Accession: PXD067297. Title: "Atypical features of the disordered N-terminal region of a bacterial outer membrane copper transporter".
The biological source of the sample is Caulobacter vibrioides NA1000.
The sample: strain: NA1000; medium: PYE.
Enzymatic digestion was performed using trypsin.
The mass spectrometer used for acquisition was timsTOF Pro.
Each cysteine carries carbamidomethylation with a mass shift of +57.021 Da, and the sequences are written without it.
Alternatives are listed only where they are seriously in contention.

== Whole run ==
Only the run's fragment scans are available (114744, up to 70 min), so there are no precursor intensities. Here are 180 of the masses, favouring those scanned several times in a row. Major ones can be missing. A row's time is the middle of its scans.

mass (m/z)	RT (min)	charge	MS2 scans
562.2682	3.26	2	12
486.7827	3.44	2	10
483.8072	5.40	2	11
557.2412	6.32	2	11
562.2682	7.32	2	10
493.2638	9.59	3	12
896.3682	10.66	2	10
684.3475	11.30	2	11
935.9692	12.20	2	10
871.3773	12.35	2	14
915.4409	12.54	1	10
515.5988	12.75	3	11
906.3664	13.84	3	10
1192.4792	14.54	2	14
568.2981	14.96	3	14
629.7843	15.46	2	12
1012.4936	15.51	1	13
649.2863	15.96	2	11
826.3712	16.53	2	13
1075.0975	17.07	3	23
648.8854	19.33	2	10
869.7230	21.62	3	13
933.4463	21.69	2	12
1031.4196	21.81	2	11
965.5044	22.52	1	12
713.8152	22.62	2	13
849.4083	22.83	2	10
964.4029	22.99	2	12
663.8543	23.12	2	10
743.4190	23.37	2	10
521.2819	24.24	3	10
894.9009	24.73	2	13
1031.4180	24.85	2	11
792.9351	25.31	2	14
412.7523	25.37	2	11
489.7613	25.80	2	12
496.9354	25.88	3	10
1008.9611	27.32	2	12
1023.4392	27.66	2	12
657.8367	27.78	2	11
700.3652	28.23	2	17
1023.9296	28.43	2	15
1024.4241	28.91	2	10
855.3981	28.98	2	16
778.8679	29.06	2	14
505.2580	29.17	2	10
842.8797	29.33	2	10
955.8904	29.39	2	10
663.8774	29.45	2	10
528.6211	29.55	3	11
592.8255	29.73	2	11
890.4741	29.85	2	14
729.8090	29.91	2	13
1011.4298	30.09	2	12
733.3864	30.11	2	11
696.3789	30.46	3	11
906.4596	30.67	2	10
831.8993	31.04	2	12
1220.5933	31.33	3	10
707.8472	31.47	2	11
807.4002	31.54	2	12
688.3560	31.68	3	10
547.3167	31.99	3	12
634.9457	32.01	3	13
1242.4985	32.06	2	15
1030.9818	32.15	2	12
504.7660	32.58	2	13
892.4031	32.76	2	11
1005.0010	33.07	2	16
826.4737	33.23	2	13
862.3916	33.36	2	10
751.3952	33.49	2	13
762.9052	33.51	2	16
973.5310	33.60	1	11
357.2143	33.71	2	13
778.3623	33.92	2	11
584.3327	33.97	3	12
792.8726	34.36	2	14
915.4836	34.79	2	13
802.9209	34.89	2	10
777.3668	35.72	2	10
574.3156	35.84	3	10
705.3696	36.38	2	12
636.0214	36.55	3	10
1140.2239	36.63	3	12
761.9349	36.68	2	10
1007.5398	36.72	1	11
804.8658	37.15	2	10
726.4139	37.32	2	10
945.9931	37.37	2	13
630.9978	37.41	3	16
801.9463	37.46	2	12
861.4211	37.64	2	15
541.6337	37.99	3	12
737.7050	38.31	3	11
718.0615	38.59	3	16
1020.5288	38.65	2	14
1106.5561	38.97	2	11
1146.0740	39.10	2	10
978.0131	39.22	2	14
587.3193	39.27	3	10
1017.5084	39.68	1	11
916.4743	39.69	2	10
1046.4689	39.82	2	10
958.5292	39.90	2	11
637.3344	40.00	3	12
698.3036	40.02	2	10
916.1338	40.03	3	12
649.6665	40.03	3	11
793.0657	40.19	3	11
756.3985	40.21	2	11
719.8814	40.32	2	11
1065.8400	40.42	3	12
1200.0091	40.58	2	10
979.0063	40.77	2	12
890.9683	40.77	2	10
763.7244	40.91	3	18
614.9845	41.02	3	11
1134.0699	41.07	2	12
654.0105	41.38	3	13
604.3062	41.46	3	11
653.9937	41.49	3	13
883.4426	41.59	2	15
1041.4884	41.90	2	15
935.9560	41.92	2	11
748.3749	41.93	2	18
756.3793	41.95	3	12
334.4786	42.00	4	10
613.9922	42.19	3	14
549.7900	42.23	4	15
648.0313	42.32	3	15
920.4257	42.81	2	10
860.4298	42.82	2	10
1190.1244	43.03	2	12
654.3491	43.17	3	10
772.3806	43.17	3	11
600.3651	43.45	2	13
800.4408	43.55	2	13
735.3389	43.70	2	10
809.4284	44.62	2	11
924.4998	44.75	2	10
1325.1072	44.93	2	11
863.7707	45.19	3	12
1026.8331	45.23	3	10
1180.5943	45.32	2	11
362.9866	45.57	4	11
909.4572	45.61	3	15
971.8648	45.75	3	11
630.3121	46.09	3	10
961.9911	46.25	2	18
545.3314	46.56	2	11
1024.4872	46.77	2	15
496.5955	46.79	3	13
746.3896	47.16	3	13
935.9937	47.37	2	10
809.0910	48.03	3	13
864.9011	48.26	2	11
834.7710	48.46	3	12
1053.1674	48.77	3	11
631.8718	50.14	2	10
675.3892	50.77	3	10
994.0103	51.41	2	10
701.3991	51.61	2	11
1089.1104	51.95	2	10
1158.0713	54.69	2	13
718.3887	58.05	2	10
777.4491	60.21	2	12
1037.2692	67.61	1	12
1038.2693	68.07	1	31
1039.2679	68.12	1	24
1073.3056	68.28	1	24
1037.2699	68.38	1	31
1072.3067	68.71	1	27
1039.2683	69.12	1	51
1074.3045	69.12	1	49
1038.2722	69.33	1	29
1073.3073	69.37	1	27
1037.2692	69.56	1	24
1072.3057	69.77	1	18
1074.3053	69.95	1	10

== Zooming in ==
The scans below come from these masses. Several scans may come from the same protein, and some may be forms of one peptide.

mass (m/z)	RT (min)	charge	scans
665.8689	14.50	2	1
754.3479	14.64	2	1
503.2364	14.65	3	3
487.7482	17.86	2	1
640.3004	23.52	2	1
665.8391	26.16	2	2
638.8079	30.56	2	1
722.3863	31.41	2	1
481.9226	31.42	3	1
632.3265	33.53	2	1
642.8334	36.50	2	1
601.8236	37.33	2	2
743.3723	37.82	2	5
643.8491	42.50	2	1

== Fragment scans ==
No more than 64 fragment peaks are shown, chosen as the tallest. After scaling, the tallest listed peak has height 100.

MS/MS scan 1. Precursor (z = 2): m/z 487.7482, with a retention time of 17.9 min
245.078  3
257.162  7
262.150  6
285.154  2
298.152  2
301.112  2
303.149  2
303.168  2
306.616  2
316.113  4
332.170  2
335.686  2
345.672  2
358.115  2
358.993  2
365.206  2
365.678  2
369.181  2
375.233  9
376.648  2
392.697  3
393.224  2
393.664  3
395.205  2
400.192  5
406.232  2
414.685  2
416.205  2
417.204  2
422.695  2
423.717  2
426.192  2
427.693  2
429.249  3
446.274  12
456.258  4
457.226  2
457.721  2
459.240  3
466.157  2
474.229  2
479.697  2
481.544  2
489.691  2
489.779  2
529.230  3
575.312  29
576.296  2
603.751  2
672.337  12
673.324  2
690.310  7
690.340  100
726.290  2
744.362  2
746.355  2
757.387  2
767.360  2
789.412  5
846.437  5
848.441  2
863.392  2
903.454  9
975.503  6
Peak assignments: 262.150 [y2]; 375.233 [y3]; 446.274 [y4]; 575.312 [y5]; 690.340 [y6]; 345.672 [y6 2+]; 789.412 [y7]; 395.205 [y7 2+]; 846.437 [y8]; 423.717 [y8 2+]; 903.454 [y9]; 285.154 [b4]; 529.230 [b6]; 429.249 [y4-NH3]; 672.337 [y6-H2O]; 245.078 [internal-DE]; 316.113 [internal-DEA]
Assignment: AGGVDEALSR
ID confidence: 0.99
From: histidine kinase (CCNA_02967, A0A0H3CBZ2)

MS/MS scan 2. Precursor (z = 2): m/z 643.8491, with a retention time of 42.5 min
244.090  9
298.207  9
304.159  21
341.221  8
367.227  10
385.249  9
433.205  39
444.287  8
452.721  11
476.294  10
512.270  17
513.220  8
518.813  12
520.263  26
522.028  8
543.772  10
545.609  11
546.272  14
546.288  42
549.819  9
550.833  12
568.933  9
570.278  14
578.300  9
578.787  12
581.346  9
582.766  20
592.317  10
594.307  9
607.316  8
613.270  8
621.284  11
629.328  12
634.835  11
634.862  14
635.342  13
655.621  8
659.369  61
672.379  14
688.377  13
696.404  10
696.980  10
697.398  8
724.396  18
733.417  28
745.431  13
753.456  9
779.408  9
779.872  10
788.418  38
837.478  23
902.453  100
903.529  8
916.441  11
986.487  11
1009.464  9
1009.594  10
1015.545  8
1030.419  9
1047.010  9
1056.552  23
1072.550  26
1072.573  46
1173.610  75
Peak assignments: 304.159 [y2]; 433.205 [y3]; 546.288 [y4]; 659.369 [y5]; 788.418 [y6]; 902.453 [y7]; 1015.545 [y8]; 1072.573 [y9]; 1173.610 [y10]; 385.249 [b4]; 578.300 [y10-H2O 2+]; 578.787 [y10-NH3 2+]; 367.227 [b4-H2O]; 724.396 [b7-NH3]; 837.478 [b8-NH3]; 634.835 [parent-H2O 2+]; 635.342 [parent-NH3 2+]
Assignment: LTGLNELLEER
ID confidence: 0.99
From: histidine kinase (CCNA_02967, A0A0H3CBZ2)

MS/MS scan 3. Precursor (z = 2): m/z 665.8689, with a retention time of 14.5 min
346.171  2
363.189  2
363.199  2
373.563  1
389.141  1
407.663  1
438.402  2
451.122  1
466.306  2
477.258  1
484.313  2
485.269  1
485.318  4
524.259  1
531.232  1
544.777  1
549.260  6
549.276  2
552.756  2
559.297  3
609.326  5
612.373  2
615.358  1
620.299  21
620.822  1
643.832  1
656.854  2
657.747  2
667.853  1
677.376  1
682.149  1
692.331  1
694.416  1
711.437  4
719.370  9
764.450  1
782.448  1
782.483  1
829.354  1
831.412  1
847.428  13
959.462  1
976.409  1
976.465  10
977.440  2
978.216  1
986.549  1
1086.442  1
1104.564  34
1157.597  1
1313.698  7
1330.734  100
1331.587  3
Peak assignments: 363.199 [y3]; 549.260 [y5]; 620.299 [y6]; 719.370 [y7]; 847.428 [y8]; 976.465 [y9]; 1104.564 [y10]; 609.326 [y11 2+]; 484.313 [b4]; 612.373 [b5]; 711.437 [b6]; 782.483 [b7]; 346.171 [y3-NH3]; 466.306 [b4-H2O]; 694.416 [b6-NH3]; 1330.734 [parent]; 485.269 [internal-KEQV]
Assignment: ILKEQVAGETSR
ID confidence: 0.99
From: histidine kinase (CCNA_02967, A0A0H3CBZ2)

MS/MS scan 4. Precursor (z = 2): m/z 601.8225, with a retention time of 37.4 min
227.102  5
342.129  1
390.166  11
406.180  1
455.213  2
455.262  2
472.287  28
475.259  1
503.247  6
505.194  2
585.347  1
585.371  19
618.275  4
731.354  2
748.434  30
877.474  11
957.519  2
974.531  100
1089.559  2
Peak assignments: 472.287 [y4]; 585.371 [y5]; 748.434 [y6]; 877.474 [y7]; 974.531 [y8]; 1089.559 [y9]; 455.213 [b4]; 618.275 [b5]; 731.354 [b6]; 455.262 [y4-NH3]; 227.102 [internal-PE]; 342.129 [internal-DPE]; 390.166 [internal-PEY]; 503.247 [internal-PEYL]; 505.194 [internal-DPEY]
Assignment: LDPEYLPLSR
ID confidence: 0.99
From: Ceramide hydroxylase (cerH, A0A0H3C677)

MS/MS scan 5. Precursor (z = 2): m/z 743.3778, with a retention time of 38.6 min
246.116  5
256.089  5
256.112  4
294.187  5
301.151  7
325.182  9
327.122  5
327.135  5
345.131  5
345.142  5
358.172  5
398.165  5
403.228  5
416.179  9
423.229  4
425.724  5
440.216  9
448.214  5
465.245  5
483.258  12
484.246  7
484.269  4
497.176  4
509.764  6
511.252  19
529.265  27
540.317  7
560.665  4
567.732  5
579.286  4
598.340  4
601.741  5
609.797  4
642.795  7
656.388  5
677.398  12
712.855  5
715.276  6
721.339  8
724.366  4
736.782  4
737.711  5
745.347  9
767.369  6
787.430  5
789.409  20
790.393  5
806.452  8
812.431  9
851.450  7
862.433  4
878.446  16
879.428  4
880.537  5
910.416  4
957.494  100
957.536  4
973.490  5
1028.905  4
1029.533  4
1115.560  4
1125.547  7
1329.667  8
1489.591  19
Peak assignments: 789.409 [y6]; 957.494 [y8]; 1115.560 [y10]; 529.265 [b6]; 642.795 [y12-NH3 2+]; 440.216 [b5-H2O]; 511.252 [b6-H2O]; 345.142 [internal-ADSA]
Assignment: ALADSAPAPMWVTR
ID confidence: 0.60
Also possible: other (0.40)
From: histidine kinase (CCNA_02967, A0A0H3CBZ2), if the peptide is right

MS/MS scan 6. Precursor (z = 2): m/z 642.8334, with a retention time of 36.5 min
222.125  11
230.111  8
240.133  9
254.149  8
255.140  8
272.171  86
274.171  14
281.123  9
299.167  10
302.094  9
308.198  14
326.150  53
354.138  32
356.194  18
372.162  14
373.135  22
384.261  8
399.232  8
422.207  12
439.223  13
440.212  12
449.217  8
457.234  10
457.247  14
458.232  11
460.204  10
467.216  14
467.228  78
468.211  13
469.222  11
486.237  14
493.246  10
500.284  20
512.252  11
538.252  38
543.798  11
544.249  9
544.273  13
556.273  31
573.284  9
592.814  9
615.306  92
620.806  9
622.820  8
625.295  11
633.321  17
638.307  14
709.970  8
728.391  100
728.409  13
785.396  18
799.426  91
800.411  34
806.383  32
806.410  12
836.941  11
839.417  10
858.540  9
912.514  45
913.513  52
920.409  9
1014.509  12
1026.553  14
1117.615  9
Peak assignments: none
Assignment: none found
Seems to contain ions of: EGANLALDIDPR (2+), giving 272.171 [y2]; 500.284 [y4]; 556.273 [b6]; 615.306 [y5]; 728.391 [y6]; 799.426 [y7]; 912.514 [y8]; 1026.553 [y9]

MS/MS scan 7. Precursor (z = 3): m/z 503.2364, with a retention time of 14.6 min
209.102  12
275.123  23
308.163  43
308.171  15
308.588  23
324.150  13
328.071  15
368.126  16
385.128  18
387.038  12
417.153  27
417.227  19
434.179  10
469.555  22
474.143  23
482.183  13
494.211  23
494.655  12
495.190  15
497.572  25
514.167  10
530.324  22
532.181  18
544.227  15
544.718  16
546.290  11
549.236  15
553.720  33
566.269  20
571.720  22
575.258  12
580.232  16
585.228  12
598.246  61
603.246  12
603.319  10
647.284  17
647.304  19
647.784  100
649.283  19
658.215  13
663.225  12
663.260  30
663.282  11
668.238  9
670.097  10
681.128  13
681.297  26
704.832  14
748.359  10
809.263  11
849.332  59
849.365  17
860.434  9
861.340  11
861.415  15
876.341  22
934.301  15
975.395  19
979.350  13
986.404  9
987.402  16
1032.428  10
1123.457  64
Peak assignments: 663.260 [y6]; 849.332 [y7]; 986.404 [y8]; 1123.457 [y9]; 647.284 [y11 2+]; 469.555 [y12 3+]; 681.297 [b12 2+]; 553.720 [y9-NH3 2+]
Assignment: TLVAHHWDNDGDK
ID confidence: 0.99
From: Ceramide hydroxylase (cerH, A0A0H3C677)

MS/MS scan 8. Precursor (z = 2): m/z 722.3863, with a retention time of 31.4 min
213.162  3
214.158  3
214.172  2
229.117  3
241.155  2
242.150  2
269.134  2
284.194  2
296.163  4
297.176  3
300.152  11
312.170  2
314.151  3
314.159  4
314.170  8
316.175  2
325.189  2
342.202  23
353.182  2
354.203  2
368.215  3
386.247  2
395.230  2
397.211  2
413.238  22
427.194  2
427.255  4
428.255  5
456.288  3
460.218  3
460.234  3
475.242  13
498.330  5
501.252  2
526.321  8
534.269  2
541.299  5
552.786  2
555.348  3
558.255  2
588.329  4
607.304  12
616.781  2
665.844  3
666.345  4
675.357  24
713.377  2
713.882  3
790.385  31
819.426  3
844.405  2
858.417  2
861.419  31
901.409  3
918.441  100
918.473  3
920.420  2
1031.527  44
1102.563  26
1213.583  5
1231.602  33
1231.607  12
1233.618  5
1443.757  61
Peak assignments: 475.242 [y3]; 588.329 [y4]; 675.357 [y5]; 790.385 [y6]; 861.419 [y7]; 918.441 [y8]; 1031.527 [y9]; 1102.563 [y10]; 1231.607 [y11]; 665.844 [y12 2+]; 213.162 [b2]; 342.202 [b3]; 413.238 [b4]; 526.321 [b5]; 844.405 [y7-NH3]; 901.409 [y8-NH3]; 1213.583 [y11-H2O]; 607.304 [y11-H2O 2+]; 395.230 [b4-H2O]; 498.330 [a5]; 713.377 [parent-H2O 2+]; 1443.757 [parent]; 229.117 [internal-VE]; 242.150 [internal-ALG]; 296.163 [internal-EAL-H2O]; 314.170 [internal-EAL]; 666.345 [y12 2+ iso1]; 713.882 [parent-H2O 2+ iso1]
Assignment: LVEALGADSLYHR
ID confidence: 0.99
From: Ceramide hydroxylase (cerH, A0A0H3C677)

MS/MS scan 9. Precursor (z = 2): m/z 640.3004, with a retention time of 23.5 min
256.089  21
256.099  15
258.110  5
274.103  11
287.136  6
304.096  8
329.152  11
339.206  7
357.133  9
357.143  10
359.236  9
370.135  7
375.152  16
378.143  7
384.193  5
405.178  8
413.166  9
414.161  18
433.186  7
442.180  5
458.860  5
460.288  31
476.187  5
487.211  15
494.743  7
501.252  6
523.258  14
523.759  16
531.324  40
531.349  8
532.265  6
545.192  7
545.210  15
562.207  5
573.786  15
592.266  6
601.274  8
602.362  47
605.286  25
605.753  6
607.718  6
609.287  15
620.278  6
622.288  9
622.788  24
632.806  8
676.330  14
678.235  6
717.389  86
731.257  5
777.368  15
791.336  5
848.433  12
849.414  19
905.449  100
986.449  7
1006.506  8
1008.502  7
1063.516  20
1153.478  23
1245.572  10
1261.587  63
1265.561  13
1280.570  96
Peak assignments: 359.236 [y3]; 460.288 [y4]; 531.324 [y5]; 602.362 [y6]; 717.389 [y7]; 848.433 [y8]; 905.449 [y9]; 1006.506 [y10]; 1063.516 [y11]; 532.265 [y11 2+]; 274.103 [b3]; 375.152 [b4]; 678.235 [b7]; 494.743 [y10-H2O 2+]; 523.258 [y11-H2O 2+]; 523.759 [y11-NH3 2+]; 573.786 [y12-H2O 2+]; 256.089 [b3-H2O]; 357.143 [b4-H2O]; 414.161 [b5-H2O]; 545.210 [b6-H2O]; 731.257 [b8-H2O]; 258.110 [internal-DAA]; 304.096 [internal-GMD]
Assignment: DTGTGMDAATIAR
ID confidence: 0.99
From: histidine kinase (CCNA_02967, A0A0H3CBZ2)
Likely interfering peptide: FAADVTAAETER (2+), giving 405.178 [b4]; 605.286 [y5]; 676.330 [b7]; 777.368 [y7]

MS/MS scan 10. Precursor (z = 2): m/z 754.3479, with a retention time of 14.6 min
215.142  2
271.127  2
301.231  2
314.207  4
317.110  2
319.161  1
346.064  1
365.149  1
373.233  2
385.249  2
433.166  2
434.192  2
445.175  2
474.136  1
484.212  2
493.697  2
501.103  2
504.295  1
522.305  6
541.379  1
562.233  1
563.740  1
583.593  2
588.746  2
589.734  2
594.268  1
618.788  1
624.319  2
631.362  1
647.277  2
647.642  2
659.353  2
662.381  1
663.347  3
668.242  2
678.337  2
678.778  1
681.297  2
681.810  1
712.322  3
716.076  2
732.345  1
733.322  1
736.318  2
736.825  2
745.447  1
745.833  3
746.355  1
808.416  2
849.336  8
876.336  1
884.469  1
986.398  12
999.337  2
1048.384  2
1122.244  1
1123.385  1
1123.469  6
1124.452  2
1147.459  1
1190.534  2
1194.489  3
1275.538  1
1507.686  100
Same neutral mass as scan 7, in a different charge state and at about the same time. Recurring here: that scan's b12 2+, y7, y8, y9 and y11 2+.
Peak assignments: 319.161 [y3]; 434.192 [y4]; 849.336 [y7]; 986.398 [y8]; 493.697 [y8 2+]; 1123.469 [y9]; 562.233 [y9 2+]; 1194.489 [y10]; 647.277 [y11 2+]; 215.142 [b2]; 314.207 [b3]; 385.249 [b4]; 522.305 [b5]; 659.353 [b6]; 681.297 [b12 2+]; 588.746 [y10-H2O 2+]; 1275.538 [y11-H2O]; 504.295 [b5-H2O]; 745.833 [parent-NH3 2+]; 1507.686 [parent]
Assignment: TLVAHHWDNDGDK
ID confidence: 0.99
From: Ceramide hydroxylase (cerH, A0A0H3C677)

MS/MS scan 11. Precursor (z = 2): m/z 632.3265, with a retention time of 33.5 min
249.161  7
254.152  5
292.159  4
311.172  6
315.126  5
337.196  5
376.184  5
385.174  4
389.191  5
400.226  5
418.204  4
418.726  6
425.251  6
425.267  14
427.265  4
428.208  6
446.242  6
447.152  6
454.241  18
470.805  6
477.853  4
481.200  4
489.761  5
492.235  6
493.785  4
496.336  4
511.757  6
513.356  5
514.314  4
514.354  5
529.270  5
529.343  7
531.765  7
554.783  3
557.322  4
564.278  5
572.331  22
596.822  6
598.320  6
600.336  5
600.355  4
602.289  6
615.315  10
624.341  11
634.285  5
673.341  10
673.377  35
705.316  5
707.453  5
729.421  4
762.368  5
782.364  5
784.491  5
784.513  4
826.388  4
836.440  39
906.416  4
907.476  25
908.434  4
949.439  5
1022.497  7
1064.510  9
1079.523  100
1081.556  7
Peak assignments: 425.267 [y3]; 572.331 [y4]; 673.377 [y5]; 337.196 [y5 2+]; 836.440 [y6]; 418.726 [y6 2+]; 907.476 [y7]; 454.241 [y7 2+]; 1022.497 [y8]; 511.757 [y8 2+]; 1079.523 [y9]; 428.208 [b5]
Assignment: ALGDAYTFHLR
ID confidence: 0.99
From: histidine kinase (CCNA_02967, A0A0H3CBZ2)

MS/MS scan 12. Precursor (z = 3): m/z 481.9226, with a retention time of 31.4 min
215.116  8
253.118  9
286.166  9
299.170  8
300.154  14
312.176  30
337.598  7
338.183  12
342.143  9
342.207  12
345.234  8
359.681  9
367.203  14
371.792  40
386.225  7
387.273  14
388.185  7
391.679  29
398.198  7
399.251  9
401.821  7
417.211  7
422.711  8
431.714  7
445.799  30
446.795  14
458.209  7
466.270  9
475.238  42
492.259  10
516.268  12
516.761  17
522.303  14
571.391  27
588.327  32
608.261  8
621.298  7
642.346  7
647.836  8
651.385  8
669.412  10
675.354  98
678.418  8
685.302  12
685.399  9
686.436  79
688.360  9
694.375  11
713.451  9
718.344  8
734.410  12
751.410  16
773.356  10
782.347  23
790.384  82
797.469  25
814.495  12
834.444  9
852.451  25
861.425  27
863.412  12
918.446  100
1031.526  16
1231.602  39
Same neutral mass as scan 8, in a different charge state and at about the same time. Recurring here: scan 8's y3, y4, y5, y6, y7, y8, y9 and y11.
Peak assignments: 312.176 [y2]; 475.238 [y3]; 588.327 [y4]; 675.354 [y5]; 338.183 [y5 2+]; 790.384 [y6]; 861.425 [y7]; 918.446 [y8]; 1031.526 [y9]; 516.268 [y9 2+]; 1231.602 [y11]; 342.207 [b3]; 458.209 [y3-NH3]; 773.356 [y6-NH3]; 751.410 [b8-H2O]; 300.154 [internal-VEA]
Assignment: LVEALGADSLYHR
ID confidence: 0.99
From: Ceramide hydroxylase (cerH, A0A0H3C677)

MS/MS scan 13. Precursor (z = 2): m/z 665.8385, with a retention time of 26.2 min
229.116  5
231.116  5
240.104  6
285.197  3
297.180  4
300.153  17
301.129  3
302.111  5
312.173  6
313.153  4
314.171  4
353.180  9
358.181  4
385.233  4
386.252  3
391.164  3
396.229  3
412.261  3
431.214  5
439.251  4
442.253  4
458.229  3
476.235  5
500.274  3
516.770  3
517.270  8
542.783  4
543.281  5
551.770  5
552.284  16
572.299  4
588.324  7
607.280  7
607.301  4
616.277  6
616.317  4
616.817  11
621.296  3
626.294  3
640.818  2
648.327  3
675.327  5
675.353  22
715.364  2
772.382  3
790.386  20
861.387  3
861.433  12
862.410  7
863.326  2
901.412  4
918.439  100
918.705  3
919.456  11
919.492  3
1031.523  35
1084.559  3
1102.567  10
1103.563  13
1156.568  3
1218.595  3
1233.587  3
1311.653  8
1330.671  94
Compared with scan 12, the neutral mass is about 113.08 Da lighter. Recurring here: that scan's y2, y4, y5, y6, y7, y8 and y9.
Peak assignments: 312.173 [y2]; 588.324 [y4]; 675.353 [y5]; 790.386 [y6]; 861.433 [y7]; 431.214 [y7 2+]; 918.439 [y8]; 1031.523 [y9]; 1102.567 [y10]; 616.317 [y11 2+]; 229.116 [b2]; 300.153 [b3]; 1156.568 [b11]; 772.382 [y6-H2O]; 901.412 [y8-NH3]; 1084.559 [y10-H2O]; 542.783 [y10-H2O 2+]; 543.281 [y10-NH3 2+]; 607.301 [y11-H2O 2+]; 1330.671 [parent]; 301.129 [internal-YH]; 314.171 [internal-EAL]; 1103.563 [y10 iso1]
Assignment: VEALGADSLYHR
ID confidence: 0.99
From: Ceramide hydroxylase (cerH, A0A0H3C677)

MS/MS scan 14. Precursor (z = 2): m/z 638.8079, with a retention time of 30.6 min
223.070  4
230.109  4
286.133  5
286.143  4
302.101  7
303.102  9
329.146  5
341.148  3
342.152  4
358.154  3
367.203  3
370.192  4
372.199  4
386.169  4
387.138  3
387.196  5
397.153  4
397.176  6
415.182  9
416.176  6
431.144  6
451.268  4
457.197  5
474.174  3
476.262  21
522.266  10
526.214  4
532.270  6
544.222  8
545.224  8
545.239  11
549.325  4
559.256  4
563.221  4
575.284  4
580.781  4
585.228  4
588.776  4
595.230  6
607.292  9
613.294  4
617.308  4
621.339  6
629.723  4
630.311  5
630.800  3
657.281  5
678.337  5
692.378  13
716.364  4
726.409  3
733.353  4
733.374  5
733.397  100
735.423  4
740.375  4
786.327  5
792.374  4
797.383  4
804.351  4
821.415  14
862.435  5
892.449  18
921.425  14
Peak assignments: 451.268 [y3]; 733.397 [y6]; 367.203 [y6 2+]; 862.435 [y7]; 302.101 [b3]; 415.182 [b4]; 544.222 [b5]; 716.364 [y6-NH3]; 397.176 [b4-H2O]; 526.214 [b5-H2O]
Assignment: EGDLEPGQYLR
ID confidence: 0.90
From: histidine kinase (CCNA_02967, A0A0H3CBZ2)
Likely interfering peptide: AGADAAEAVFAER (2+), giving 386.169 [b5]; 522.266 [y4]; 621.339 [y5]; 657.281 [b8]; 821.415 [y7]; 892.449 [y8]

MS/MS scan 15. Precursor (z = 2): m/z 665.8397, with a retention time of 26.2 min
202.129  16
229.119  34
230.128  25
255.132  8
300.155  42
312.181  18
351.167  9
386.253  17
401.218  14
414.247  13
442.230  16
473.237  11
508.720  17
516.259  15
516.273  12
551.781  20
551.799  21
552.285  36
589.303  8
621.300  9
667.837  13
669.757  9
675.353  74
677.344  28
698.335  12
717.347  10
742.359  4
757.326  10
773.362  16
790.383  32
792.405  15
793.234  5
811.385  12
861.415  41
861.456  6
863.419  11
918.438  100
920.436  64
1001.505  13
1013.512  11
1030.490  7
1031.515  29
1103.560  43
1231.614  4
The same precursor as scan 13 and at about the same time. Recurring here: that scan's b2, b3, y2, y5, y6, y7, y8 and y9.
Peak assignments: 312.181 [y2]; 675.353 [y5]; 790.383 [y6]; 861.415 [y7]; 918.438 [y8]; 1031.515 [y9]; 516.273 [y9 2+]; 551.781 [y10 2+]; 1231.614 [y11]; 229.119 [b2]; 300.155 [b3]; 773.362 [y6-NH3]; 1013.512 [y9-H2O]; 1001.505 [b10-H2O]
Assignment: VEALGADSLYHR
ID confidence: 0.99
From: Ceramide hydroxylase (cerH, A0A0H3C677)

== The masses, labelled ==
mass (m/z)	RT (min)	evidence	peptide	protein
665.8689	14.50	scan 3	ILKEQVAGETSR	histidine kinase (A0A0H3CBZ2)
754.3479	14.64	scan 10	TLVAHHWDNDGDK	cerH
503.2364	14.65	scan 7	TLVAHHWDNDGDK	cerH
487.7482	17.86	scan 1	AGGVDEALSR	histidine kinase (A0A0H3CBZ2)
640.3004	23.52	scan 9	DTGTGMDAATIAR	histidine kinase (A0A0H3CBZ2)
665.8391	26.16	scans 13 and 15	VEALGADSLYHR	cerH
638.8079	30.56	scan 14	EGDLEPGQYLR	histidine kinase (A0A0H3CBZ2)
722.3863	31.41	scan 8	LVEALGADSLYHR	cerH
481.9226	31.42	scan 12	LVEALGADSLYHR	cerH
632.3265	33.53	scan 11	ALGDAYTFHLR	histidine kinase (A0A0H3CBZ2)
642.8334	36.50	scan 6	not assigned	-
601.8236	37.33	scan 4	LDPEYLPLSR	cerH
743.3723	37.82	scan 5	ALADSAPAPMWVTR (uncertain)	histidine kinase (A0A0H3CBZ2), if the peptide is right
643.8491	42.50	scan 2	LTGLNELLEER	histidine kinase (A0A0H3CBZ2)

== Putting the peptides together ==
- Scans 1, 2, 3, 9, 11 and 14: 6 peptides of histidine kinase (CCNA_02967, A0A0H3CBZ2). These scans cover residues 339-350, 403-413, 523-533, 582-592, 597-609 and 711-720 of its 799 residues. Scan 5 may belong here too.
- Scans 4, 7, 8, 10, 12, 13 and 15: 4 peptides of Ceramide hydroxylase (cerH, A0A0H3C677). These scans cover residues 124-133, 245-257 and 309-321 of its 351 residues.